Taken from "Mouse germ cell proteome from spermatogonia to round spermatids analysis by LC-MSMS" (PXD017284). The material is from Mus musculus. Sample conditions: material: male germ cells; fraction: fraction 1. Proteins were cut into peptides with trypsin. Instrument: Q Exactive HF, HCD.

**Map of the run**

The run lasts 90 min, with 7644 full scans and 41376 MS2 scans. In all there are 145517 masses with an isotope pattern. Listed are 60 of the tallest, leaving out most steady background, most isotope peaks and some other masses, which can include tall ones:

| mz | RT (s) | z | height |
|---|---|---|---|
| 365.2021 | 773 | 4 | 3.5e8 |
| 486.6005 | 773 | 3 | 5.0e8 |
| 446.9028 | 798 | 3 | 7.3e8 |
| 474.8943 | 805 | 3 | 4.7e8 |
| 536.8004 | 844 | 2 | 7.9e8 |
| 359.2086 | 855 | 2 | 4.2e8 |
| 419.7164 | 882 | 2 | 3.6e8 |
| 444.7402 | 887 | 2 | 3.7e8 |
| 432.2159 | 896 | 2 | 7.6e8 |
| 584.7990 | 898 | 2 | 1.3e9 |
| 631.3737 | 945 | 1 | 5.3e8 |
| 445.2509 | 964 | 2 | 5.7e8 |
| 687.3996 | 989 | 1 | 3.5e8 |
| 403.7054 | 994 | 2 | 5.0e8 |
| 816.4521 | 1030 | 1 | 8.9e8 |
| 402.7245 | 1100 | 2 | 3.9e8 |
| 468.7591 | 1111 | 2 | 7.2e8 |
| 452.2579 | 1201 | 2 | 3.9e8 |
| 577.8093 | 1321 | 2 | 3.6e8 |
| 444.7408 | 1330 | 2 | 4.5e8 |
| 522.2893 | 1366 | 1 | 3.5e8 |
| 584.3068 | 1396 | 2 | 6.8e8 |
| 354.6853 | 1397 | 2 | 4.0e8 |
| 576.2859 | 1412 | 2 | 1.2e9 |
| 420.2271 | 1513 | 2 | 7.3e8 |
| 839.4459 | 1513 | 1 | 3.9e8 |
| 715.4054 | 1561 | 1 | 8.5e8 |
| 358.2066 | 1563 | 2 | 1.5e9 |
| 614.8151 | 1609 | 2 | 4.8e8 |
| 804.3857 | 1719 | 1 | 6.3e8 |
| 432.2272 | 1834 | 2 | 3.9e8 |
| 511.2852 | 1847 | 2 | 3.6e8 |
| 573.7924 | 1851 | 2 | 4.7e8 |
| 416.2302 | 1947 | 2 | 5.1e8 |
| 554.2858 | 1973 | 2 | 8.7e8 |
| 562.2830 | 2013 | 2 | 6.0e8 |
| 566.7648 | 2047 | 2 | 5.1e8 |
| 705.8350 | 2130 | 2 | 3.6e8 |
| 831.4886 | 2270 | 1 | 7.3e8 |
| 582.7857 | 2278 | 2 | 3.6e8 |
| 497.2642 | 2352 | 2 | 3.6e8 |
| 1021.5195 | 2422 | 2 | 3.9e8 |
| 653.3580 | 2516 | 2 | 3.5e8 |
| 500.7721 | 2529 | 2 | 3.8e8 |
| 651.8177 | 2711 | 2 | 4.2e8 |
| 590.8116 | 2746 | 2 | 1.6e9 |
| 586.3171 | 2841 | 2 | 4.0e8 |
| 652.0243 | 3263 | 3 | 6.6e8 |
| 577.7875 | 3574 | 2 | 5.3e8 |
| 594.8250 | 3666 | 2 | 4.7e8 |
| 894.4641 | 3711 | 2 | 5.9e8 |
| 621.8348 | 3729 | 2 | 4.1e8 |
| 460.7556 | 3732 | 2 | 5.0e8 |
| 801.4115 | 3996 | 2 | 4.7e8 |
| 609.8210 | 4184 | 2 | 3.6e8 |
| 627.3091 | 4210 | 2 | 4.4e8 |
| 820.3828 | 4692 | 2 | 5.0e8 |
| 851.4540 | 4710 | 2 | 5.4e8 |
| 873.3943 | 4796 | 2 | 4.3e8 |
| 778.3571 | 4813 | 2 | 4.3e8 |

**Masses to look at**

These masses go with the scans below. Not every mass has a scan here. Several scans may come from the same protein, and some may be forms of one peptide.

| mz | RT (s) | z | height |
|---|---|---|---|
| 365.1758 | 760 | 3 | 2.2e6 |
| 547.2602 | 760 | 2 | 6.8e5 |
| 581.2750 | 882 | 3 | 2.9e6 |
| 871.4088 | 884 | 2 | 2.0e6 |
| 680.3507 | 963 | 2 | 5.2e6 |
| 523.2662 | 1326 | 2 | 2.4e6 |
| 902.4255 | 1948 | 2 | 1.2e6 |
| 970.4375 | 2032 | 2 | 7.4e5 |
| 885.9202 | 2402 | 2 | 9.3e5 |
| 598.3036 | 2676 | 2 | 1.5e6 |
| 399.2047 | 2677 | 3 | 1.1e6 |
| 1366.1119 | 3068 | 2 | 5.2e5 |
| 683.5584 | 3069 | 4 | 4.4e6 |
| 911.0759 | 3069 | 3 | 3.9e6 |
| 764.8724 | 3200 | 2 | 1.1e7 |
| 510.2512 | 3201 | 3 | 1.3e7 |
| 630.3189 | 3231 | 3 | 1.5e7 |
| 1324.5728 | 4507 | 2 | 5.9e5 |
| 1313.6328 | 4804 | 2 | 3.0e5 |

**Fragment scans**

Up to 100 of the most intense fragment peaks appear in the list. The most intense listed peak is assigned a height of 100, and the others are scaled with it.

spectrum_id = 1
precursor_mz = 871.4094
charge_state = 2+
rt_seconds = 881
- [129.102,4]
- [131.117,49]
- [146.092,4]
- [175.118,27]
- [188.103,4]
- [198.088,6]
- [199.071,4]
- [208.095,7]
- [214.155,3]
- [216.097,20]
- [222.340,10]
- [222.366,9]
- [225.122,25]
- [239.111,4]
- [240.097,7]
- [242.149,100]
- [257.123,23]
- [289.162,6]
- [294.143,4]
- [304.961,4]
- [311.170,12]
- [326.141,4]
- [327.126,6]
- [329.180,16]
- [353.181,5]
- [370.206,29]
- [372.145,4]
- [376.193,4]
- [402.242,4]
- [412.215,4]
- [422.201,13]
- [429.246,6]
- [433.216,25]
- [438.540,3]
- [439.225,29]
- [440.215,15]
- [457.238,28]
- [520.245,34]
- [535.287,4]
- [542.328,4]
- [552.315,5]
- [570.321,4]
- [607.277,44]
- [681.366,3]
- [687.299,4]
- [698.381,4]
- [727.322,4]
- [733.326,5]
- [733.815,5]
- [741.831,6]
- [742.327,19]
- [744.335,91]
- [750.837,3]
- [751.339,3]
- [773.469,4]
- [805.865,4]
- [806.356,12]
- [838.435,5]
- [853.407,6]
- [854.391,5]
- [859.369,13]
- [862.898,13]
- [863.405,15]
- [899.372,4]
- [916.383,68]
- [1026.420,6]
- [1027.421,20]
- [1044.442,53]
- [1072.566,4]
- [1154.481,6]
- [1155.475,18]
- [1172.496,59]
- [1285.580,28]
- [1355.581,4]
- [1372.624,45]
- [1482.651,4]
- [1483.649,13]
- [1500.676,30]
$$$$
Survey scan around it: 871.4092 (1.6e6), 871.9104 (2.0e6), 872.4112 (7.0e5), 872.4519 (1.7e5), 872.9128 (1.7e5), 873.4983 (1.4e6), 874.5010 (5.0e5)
Matched peaks:
175.118: y1 +R
289.162: y2 +N
376.193: y3 +S
433.216: y4 +G
520.245: y5 +S
607.277: y6 +S
744.335: y7 +H
859.369: y8 +N(+0.98)
916.383: y9 +G
1044.442: y10 +Q
1172.496: y11 +Q
1285.580: y12 +L
1372.624: y13 +S
1500.676: y14 +Q
750.837: y14 2+
242.149: b2 +LQ
370.206: b3 +Q
457.238: b4 +S
570.321: b5 +L
698.381: b6 +Q
1026.420: y10-H2O
1027.421: y10-NH3
1154.481: y11-H2O
1155.475: y11-NH3
1355.581: y13-NH3
1482.651: y14-H2O
1483.649: y14-NH3
741.831: y14-H2O 2+
742.327: y14-NH3 2+
805.865: y15-H2O 2+
806.356: y15-NH3 2+
225.122: b2-NH3
353.181: b3-NH3
439.225: b4-H2O
440.215: b4-NH3
552.315: b5-H2O
214.155: a2
429.246: a4
542.328: a5
862.898: p-NH3 2+
188.103: internal-QS-CO
198.088: internal-QS-H2O
216.097: internal-QS
257.123: internal-QQ
311.170: internal-QSL-H2O
329.180: internal-QSL
751.339: y14 2+ iso1
863.405: p-NH3 2+ iso1
Leading candidate: LQQSLQQGN(+0.98)HSSGSNR, secure
Protein: Myb-binding protein 1A (Mybbp1a, Q7TPV4)

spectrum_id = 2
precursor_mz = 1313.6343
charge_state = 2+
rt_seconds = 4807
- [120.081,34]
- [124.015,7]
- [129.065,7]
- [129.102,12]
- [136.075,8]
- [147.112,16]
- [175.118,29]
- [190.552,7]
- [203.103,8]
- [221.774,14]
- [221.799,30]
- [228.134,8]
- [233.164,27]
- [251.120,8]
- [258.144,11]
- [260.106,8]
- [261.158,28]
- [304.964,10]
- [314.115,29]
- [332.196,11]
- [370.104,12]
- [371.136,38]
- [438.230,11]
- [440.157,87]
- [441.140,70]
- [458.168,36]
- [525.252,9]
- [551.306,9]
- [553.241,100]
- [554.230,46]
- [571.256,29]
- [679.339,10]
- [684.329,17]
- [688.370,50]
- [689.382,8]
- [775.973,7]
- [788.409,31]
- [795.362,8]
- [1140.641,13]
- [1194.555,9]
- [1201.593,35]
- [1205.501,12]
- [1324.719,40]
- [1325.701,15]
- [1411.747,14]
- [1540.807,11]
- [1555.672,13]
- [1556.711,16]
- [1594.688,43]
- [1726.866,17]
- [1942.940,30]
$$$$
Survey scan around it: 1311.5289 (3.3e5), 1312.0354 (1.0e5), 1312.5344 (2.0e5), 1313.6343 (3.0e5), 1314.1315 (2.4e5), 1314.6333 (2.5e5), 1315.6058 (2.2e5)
Matched peaks:
147.112: y1 +K
438.230: y3 +YQ
551.306: y4 +L
688.370: y5 +H
1140.641: y9
1324.719: y11 +PS
1411.747: y12 +S
1540.807: y13 +E
1726.866: y15 +GE
1942.940: y17 +SE
314.115: b3 +C(+39.99)AV
371.136: b4 +G
458.168: b5 +S
571.256: b6 +I
684.329: b7 +L
129.102: y1-H2O
258.144: y2-NH3
440.157: b5-H2O
553.241: b6-H2O
228.134: internal-AVG
136.075: imm(Y)
Leading candidate: C(+39.99)AVGSILSEGEESPSPELIHLYQK, favoured
Protein: Testis-expressed protein 264 homolog (Tex264, E9Q137), if the peptide is right

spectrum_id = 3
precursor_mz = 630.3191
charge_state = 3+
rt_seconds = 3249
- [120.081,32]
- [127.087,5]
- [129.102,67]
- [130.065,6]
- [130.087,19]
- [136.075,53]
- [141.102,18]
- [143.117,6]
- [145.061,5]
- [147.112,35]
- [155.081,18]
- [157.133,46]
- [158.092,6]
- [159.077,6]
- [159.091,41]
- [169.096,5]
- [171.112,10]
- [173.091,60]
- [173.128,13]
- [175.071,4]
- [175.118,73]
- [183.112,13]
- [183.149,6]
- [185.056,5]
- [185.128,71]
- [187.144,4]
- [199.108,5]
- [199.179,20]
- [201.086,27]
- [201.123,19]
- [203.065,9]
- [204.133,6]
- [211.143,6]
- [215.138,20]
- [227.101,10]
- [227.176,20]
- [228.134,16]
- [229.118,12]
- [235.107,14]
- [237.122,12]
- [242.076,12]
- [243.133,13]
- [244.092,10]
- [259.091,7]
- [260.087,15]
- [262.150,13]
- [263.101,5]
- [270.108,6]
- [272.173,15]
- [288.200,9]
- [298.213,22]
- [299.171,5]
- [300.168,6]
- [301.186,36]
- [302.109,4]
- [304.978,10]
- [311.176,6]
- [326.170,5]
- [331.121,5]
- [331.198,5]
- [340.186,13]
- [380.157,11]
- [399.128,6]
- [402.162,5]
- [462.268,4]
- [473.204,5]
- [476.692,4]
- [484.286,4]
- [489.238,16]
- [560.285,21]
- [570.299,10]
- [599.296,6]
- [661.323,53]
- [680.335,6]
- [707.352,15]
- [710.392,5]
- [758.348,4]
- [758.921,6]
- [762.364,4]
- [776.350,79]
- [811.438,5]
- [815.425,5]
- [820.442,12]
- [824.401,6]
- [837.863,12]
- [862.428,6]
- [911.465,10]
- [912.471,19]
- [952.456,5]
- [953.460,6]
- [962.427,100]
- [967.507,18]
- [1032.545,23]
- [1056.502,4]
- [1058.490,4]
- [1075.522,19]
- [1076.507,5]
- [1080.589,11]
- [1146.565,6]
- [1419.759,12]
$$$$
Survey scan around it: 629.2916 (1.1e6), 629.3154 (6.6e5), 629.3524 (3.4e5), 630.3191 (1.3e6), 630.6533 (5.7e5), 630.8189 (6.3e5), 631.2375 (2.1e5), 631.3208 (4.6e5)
Matched peaks:
147.112: y1 +K
570.299: y6
707.352: y7 +H
820.442: y8 +I
967.507: y9 +F
1080.589: y10 +L
1419.759: y13 +PEL
710.392: y13 2+
758.921: y14 2+ +P
201.086: b2 +AE
129.102: y1-H2O
130.087: y1-NH3
201.123: y2-NH3
301.186: y3-H2O
173.091: a2
120.081: imm(F)
Leading candidate: AEDGPPELLFIHGGHTAK, secure
Protein: Histone-binding protein RBBP4 (Rbbp4, Q60972) (or a close relative)

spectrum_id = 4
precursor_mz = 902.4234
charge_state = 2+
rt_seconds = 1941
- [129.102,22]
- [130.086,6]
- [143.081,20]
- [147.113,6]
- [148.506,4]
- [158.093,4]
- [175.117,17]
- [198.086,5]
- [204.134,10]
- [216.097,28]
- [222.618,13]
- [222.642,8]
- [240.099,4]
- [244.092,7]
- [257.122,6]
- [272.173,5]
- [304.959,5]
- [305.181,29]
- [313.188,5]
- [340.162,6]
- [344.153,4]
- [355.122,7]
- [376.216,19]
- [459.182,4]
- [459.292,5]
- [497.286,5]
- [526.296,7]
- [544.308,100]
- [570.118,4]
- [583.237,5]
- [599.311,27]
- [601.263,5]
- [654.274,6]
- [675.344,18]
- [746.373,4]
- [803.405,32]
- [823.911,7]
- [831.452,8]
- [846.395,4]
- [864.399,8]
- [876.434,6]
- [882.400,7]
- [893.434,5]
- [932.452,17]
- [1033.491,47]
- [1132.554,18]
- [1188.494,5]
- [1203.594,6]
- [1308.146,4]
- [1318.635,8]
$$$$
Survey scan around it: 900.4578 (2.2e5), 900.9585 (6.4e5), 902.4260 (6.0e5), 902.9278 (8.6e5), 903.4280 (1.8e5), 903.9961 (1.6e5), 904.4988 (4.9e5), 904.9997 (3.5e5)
Matched peaks:
147.113: y1 +K
204.134: y2 +G
305.181: y3 +T
376.216: y4 +A
544.308: y6 +PA
675.344: y7 +M
746.373: y8 +A
803.405: y9 +G
932.452: y10 +E
1033.491: y11 +T
1132.554: y12 +V
1203.594: y13 +A
1318.635: y14 +D
143.081: b2 +AA
601.263: b6
129.102: y1-H2O
130.086: y1-NH3
526.296: y6-H2O
340.162: b4-H2O
583.237: b6-H2O
654.274: b7-H2O
893.434: p-H2O 2+
198.086: internal-SQ-H2O
216.097: internal-SQ
244.092: internal-QD
257.122: internal-QQ
344.153: internal-SQQ
459.182: internal-SQQD
Leading candidate: AASQQDAVTEGAMPAATGK, secure
Protein: Myb-binding protein 1A (Mybbp1a, Q7TPV4)

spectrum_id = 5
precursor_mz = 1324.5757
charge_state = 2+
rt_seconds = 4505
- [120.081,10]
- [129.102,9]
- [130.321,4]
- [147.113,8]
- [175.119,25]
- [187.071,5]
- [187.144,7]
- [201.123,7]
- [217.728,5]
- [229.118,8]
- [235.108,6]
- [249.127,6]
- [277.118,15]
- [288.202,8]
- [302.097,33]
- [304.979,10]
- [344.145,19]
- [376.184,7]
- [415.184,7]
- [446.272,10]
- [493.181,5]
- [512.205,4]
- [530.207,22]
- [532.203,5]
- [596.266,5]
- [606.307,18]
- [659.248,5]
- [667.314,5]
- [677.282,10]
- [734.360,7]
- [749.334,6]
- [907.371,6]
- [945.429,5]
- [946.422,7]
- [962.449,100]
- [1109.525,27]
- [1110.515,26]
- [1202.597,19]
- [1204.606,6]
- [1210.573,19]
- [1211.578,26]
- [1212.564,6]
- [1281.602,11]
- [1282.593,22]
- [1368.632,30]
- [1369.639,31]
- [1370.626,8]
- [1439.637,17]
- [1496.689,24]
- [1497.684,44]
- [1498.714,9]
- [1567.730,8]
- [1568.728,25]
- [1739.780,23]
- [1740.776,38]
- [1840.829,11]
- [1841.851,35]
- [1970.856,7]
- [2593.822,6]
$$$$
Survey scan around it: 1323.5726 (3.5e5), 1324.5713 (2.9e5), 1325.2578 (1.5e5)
Matched peaks:
175.119: y1 +R
288.202: y2 +L
446.272: y4 +SA
606.307: y5 +C(+57.02)
734.360: y6 +Q
962.449: y8 +PM
1109.525: y9 +F
1210.573: y10 +T
1281.602: y11 +A
1368.632: y12 +S
1496.689: y14 +GA
1567.730: y15 +A
1739.780: y17 +GD
1840.829: y18 +T
187.071: b2 +AD
302.097: b3 +D
415.184: b4 +L
530.207: b5 +D
677.282: b6 +F
907.371: b8 +ET
945.429: y8-NH3
512.205: b5-H2O
201.123: internal-DL-CO
229.118: internal-DL
277.118: internal-FE
344.145: internal-DDL
376.184: internal-LDF
120.081: imm(F)
1211.578: y10 iso1
1369.639: y12 iso1
1497.684: y14 iso1
1568.728: y15 iso1
1740.776: y17 iso1
Leading candidate: ADDLDFETGDAGASATFPMQC(+57.02)SALR with an M+2 precursor, secure
Protein: Eukaryotic translation initiation factor 5A-1 (Eif5a, P63242)

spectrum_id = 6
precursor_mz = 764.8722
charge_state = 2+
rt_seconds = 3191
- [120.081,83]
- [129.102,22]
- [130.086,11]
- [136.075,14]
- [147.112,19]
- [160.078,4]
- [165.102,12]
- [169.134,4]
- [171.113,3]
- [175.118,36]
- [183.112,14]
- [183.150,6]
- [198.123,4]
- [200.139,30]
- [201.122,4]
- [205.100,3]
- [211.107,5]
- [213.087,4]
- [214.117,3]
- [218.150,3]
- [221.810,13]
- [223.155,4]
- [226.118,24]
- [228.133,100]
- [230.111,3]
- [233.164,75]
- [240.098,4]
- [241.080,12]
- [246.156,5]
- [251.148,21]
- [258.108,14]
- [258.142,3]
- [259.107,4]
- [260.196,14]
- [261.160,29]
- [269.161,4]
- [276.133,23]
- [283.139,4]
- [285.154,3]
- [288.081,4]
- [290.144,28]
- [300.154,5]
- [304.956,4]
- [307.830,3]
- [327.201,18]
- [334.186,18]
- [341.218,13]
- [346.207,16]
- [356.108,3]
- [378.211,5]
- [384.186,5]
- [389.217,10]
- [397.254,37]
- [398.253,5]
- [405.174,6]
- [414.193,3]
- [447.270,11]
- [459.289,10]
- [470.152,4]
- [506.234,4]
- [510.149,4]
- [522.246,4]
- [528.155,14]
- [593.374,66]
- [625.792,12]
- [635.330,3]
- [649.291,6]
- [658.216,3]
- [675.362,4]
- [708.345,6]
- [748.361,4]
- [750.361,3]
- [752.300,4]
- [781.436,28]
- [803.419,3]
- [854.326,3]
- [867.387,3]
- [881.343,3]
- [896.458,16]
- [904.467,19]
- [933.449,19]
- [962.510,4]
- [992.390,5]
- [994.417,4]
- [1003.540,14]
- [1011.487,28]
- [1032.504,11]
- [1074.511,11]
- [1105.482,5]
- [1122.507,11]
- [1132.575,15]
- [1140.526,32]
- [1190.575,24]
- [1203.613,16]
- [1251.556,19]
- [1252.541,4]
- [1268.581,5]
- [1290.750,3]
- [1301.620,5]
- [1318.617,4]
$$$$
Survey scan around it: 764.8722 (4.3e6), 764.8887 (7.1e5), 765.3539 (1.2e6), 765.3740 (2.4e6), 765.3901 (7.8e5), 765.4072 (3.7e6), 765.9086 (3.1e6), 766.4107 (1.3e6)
Matched peaks:
147.112: y1 +K
260.196: y2 +L
397.254: y3 +H
593.374: y5 +PV
781.436: y7 +GM
896.458: y8 +N(+0.98)
1011.487: y9 +D
1140.526: y10 +E
1268.581: y11 +Q
261.160: b2 +LF
389.217: b3 +Q
129.102: y1-H2O
130.086: y1-NH3
1122.507: y10-H2O
625.792: y11-H2O 2+
1251.556: b11-H2O
1252.541: b11-NH3
233.164: a2
288.081: internal-DN(+0.98)G
334.186: internal-PVH
405.174: internal-FQE
447.270: internal-PVHL
120.081: imm(F)
Leading candidate: LFQEDN(+0.98)GMPVHLK, secure
Protein: Cytochrome c oxidase subunit 7A2, mitochondrial (Cox7a2, P48771)

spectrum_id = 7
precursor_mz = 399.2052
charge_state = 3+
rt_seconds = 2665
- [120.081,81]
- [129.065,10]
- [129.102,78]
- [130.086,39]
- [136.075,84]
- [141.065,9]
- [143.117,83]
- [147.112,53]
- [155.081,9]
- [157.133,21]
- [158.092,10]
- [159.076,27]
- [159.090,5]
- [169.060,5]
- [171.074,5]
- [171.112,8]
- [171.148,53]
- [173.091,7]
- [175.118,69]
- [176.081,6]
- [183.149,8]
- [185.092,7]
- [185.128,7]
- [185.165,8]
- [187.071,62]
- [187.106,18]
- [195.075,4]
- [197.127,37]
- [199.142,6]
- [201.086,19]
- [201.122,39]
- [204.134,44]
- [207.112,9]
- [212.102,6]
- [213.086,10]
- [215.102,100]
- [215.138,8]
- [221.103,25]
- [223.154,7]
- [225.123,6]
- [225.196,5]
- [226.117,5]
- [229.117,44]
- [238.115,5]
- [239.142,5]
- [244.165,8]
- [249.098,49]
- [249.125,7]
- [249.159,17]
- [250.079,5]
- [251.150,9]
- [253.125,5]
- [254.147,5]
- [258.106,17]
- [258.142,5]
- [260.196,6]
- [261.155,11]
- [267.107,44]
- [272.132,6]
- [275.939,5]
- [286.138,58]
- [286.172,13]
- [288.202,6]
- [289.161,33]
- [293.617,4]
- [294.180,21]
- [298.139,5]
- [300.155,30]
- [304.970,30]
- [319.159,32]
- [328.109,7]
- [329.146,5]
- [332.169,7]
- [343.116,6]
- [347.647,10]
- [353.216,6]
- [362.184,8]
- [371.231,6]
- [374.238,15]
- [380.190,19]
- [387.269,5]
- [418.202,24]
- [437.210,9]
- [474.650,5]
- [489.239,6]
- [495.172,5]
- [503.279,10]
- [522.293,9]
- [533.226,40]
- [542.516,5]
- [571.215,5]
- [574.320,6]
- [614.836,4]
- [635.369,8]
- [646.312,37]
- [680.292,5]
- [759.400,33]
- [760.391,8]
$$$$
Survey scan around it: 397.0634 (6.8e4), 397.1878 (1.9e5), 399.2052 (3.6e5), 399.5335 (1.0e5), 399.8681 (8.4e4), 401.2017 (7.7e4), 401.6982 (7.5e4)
Matched peaks:
175.118: y1 +R
289.161: y2 +N
418.202: y3 +E
533.226: y4 +D
646.312: y5 +L
759.400: y6 +L
171.112: b2 +GL
300.155: b3 +E
437.210: b4 +H
158.092: y1-NH3
272.132: y2-NH3
760.391: b7-H2O
143.117: a2
362.184: internal-LEH-H2O
380.190: internal-LEH
Leading candidate: GLEHLLDENR, secure
Protein: Cullin-4A (Cul4a, Q3TCH7)

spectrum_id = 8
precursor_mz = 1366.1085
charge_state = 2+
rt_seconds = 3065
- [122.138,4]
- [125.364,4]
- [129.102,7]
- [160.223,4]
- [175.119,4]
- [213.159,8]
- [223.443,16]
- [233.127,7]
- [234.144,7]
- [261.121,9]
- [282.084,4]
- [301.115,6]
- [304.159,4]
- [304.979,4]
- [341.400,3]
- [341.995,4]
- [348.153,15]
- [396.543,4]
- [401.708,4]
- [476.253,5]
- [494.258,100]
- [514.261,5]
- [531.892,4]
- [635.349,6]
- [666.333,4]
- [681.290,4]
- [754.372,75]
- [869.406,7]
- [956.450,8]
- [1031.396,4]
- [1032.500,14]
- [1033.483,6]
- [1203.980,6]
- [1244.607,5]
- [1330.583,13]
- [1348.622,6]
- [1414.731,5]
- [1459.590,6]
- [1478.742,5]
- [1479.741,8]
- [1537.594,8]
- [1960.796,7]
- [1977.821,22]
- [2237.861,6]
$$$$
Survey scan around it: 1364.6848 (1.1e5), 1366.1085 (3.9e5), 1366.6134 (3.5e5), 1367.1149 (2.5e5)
Matched peaks:
234.144: y2 +SK
494.258: y4 +PY
754.372: y6 +PY
869.406: y7 +D
956.450: y8 +S
1330.583: y11 +STW
213.159: b2 +IV
635.349: b6
1977.821: b17
129.102: y1-H2O
476.253: y4-H2O
1960.796: b17-NH3
233.127: internal-PY-CO
261.121: internal-PY
348.153: internal-PYS
Leading candidate: IVLN(+0.98)GHEEQNHESTWSDPYPYSK, probable
Protein: 3 beta-hydroxysteroid dehydrogenase/Delta 5-->4-isomerase type 1 (Hsd3b1, P24815)

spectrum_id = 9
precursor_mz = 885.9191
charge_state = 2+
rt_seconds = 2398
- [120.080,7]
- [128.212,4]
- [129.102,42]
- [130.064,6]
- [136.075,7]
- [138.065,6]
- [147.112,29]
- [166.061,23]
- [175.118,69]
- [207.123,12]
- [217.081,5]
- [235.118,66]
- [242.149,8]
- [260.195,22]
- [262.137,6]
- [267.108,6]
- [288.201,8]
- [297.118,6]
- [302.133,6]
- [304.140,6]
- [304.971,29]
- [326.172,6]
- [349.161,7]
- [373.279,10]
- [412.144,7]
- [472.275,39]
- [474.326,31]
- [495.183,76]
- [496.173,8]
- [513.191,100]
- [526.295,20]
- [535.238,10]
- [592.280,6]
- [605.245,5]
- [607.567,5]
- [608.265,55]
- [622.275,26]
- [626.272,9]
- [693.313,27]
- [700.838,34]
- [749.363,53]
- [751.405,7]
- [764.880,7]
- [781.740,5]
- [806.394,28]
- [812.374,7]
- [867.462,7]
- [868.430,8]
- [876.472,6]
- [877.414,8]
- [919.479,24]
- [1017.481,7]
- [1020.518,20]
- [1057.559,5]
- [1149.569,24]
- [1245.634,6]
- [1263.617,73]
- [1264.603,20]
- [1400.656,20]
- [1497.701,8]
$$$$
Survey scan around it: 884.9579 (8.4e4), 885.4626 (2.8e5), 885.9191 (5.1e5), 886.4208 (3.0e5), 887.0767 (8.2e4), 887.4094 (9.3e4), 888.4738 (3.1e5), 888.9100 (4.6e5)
Matched peaks:
175.118: y1 +R
535.238: y5
693.313: y7 +AS
806.394: y8 +L
919.479: y9 +I
1020.518: y10 +T
1263.617: y12 +NE
1400.656: y13 +H
700.838: y13 2+
1497.701: y14 +P
749.363: y14 2+
622.275: b5
1149.569: b10
605.245: b5-NH3
877.414: p-NH3 2+
349.161: internal-PHN
Leading candidate: WSPHNETILASSGTDR, secure
Protein: Histone-binding protein RBBP4 (Rbbp4, Q60972) (or a close relative)

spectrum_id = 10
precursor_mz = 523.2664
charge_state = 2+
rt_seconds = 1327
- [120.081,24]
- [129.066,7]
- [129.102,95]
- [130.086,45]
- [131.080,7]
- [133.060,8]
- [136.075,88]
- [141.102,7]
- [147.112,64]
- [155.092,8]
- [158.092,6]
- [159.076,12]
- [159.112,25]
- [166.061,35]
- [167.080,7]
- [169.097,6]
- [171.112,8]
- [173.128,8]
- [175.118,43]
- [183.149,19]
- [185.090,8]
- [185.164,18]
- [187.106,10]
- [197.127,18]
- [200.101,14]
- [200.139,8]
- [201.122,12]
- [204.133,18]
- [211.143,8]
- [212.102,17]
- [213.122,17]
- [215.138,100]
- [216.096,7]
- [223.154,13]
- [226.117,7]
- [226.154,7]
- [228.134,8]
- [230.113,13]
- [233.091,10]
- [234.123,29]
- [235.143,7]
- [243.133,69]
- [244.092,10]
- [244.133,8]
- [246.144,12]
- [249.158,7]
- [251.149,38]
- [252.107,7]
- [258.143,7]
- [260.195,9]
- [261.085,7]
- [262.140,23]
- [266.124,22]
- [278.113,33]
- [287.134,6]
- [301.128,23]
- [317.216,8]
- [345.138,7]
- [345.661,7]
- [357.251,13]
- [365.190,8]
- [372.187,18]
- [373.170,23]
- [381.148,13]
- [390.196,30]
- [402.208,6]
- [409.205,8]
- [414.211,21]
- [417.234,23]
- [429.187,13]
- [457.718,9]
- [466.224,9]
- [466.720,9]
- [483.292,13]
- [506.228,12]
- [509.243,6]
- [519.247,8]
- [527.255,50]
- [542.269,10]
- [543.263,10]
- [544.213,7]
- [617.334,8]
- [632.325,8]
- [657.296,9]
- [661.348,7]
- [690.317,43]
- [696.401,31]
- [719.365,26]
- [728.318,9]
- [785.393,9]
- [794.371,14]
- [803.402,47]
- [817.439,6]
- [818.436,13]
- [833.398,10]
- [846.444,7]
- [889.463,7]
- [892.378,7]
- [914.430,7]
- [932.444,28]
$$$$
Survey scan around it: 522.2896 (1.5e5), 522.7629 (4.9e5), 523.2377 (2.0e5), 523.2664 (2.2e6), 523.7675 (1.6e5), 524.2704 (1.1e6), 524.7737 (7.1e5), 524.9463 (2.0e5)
Matched peaks:
147.112: y1 +K
262.140: y2 +D
390.196: y3 +Q
527.255: y4 +H
690.317: y5 +Y
345.661: y5 2+
803.402: y6 +I
402.208: y6 2+
932.444: y7 +E
243.133: b2 +LE
129.102: y1-H2O
130.086: y1-NH3
372.187: y3-H2O
373.170: y3-NH3
509.243: y4-H2O
785.393: y6-H2O
914.430: y7-H2O
457.718: y7-H2O 2+
215.138: a2
381.148: internal-HQD
414.211: internal-IYH
429.187: internal-YHQ
542.269: internal-IYHQ
544.213: internal-YHQD
136.075: imm(Y)
Leading candidate: LEIYHQDK, secure
Protein: Testis-expressed protein 264 homolog (Tex264, E9Q137)

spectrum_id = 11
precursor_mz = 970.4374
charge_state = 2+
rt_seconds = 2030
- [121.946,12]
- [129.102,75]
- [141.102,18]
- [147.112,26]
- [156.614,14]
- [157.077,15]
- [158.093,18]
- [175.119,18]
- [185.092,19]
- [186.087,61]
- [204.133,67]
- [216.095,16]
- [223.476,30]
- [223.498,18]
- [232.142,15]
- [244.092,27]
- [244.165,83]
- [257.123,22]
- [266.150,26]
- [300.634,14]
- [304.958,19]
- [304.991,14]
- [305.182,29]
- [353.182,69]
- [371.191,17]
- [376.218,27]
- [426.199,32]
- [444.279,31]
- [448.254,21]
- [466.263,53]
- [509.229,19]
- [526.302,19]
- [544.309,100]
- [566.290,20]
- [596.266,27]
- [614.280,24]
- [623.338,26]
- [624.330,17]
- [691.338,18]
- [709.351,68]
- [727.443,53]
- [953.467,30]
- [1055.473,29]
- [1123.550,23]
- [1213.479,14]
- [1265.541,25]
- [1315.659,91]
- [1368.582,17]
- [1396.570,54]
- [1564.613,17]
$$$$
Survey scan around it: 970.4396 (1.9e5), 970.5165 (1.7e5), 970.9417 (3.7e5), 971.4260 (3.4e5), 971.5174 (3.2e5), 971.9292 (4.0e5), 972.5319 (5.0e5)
Matched peaks:
147.112: y1 +K
204.133: y2 +G
305.182: y3 +T
376.218: y4 +A
544.309: y6 +PA
1055.473: y11
186.087: b2 +NA
257.123: b3 +A
1265.541: b13
1396.570: b14 +M
129.102: y1-H2O
526.302: y6-H2O
158.093: a2
1368.582: a14
Leading candidate: NAASQQDAVTEGAMPAATGK and a sodium ion in place of a proton (+21.982 Da), position not fixed by the fragments, uncertain
Protein: Myb-binding protein 1A (Mybbp1a, Q7TPV4), if the peptide is right

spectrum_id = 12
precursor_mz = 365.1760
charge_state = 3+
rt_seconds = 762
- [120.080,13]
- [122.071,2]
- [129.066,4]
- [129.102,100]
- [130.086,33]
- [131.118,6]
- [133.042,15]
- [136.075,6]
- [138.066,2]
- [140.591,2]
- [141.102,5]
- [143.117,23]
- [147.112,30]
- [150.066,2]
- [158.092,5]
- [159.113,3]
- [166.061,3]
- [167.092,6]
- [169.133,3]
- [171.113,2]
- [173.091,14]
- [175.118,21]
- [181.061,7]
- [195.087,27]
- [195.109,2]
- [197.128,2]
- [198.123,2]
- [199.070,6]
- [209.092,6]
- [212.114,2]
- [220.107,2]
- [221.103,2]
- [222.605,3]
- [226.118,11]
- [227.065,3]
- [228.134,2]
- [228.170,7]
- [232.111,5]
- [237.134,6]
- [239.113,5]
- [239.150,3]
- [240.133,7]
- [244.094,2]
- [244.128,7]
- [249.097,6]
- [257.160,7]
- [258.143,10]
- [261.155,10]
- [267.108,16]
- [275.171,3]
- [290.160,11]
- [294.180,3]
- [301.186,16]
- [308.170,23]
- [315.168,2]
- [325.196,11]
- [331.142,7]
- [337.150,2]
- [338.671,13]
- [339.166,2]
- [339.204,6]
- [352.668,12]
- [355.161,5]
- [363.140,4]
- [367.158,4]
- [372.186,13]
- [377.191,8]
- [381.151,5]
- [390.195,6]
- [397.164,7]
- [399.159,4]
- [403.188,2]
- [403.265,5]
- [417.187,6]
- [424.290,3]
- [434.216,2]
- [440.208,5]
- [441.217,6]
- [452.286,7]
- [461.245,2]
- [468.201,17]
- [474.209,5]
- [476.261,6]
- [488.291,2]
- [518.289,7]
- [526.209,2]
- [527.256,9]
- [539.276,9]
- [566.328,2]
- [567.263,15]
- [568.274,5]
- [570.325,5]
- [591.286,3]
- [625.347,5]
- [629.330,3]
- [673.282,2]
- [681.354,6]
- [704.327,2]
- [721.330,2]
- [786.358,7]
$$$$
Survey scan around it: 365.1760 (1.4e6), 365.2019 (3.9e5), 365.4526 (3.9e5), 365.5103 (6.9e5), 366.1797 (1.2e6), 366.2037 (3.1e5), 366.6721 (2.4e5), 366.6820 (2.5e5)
Matched peaks:
147.112: y1 +K
261.155: y2 +N
390.195: y3 +E
527.256: y4 +H
786.358: y6 +C(+57.02)V
195.087: b2 +HG
308.170: b3 +I
468.201: b4 +C(+57.02)
567.263: b5 +V
704.327: b6 +H
352.668: b6 2+
417.187: b7 2+ +E
474.209: b8 2+ +N
129.102: y1-H2O
130.086: y1-NH3
244.128: y2-NH3
372.186: y3-H2O
441.217: y7-H2O 2+
290.160: b3-H2O
167.092: a2
440.208: a4
539.276: a5
331.142: internal-GIC(+57.02)
363.140: internal-HEN-H2O
381.151: internal-HEN
397.164: internal-C(+57.02)VH
526.209: internal-C(+57.02)VHE
133.042: imm(C(cam))
Leading candidate: HGIC(+57.02)VHENK, secure
Protein: Palmitoyltransferase ZDHHC13 (Zdhhc13, Q9CWU2)

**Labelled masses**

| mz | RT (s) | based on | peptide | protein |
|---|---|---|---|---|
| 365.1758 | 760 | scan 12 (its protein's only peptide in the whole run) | HGIC(+57.02)VHENK | Zdhhc13 (rests on one peptide) |
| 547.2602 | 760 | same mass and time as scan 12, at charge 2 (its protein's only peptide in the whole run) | HGIC(+57.02)VHENK | Zdhhc13 (rests on one peptide) |
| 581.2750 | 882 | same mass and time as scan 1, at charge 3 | LQQSLQQGN(+0.98)HSSGSNR | Mybbp1a |
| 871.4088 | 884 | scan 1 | LQQSLQQGN(+0.98)HSSGSNR | Mybbp1a |
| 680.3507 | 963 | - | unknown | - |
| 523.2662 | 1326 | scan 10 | LEIYHQDK | Tex264 |
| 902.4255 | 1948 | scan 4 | AASQQDAVTEGAMPAATGK | Mybbp1a |
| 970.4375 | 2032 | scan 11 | NAASQQDAVTEGAMPAATGK plus a sodium ion in place of a proton (+21.982 Da), site not determined (only a guess) | Mybbp1a, if the peptide is right |
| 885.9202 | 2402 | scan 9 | WSPHNETILASSGTDR | Rbbp4 (or a close relative) |
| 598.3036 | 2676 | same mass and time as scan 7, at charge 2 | GLEHLLDENR | Cul4a |
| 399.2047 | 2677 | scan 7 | GLEHLLDENR | Cul4a |
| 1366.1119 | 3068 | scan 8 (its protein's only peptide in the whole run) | IVLN(+0.98)GHEEQNHESTWSDPYPYSK | Hsd3b1 (rests on one peptide) |
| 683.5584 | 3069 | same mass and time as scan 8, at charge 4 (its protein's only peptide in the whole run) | IVLN(+0.98)GHEEQNHESTWSDPYPYSK | Hsd3b1 (rests on one peptide) |
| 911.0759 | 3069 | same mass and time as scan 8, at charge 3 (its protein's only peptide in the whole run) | IVLN(+0.98)GHEEQNHESTWSDPYPYSK | Hsd3b1 (rests on one peptide) |
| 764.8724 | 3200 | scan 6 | LFQEDN(+0.98)GMPVHLK | Cox7a2 |
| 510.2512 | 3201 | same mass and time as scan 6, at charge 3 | LFQEDN(+0.98)GMPVHLK | Cox7a2 |
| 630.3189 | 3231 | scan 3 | AEDGPPELLFIHGGHTAK | Rbbp4 (or a close relative) |
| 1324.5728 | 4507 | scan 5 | ADDLDFETGDAGASATFPMQC(+57.02)SALR with an M+2 precursor | Eif5a |
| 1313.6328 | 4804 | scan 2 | C(+39.99)AVGSILSEGEESPSPELIHLYQK (uncertain) | Tex264, if the peptide is right |

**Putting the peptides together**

- Scans 1 and 4: 2 peptides of Myb-binding protein 1A (Mybbp1a, Q7TPV4). These scans cover residues 1116-1131 and 1196-1214 of its 1344 residues. Scan 11 may belong here too.
- Scans 3 and 9: 2 peptides of Histone-binding protein RBBP4 (Rbbp4, Q60972). These scans cover residues 325-340 and 359-376 of its 425 residues. Each could also come from a close relative.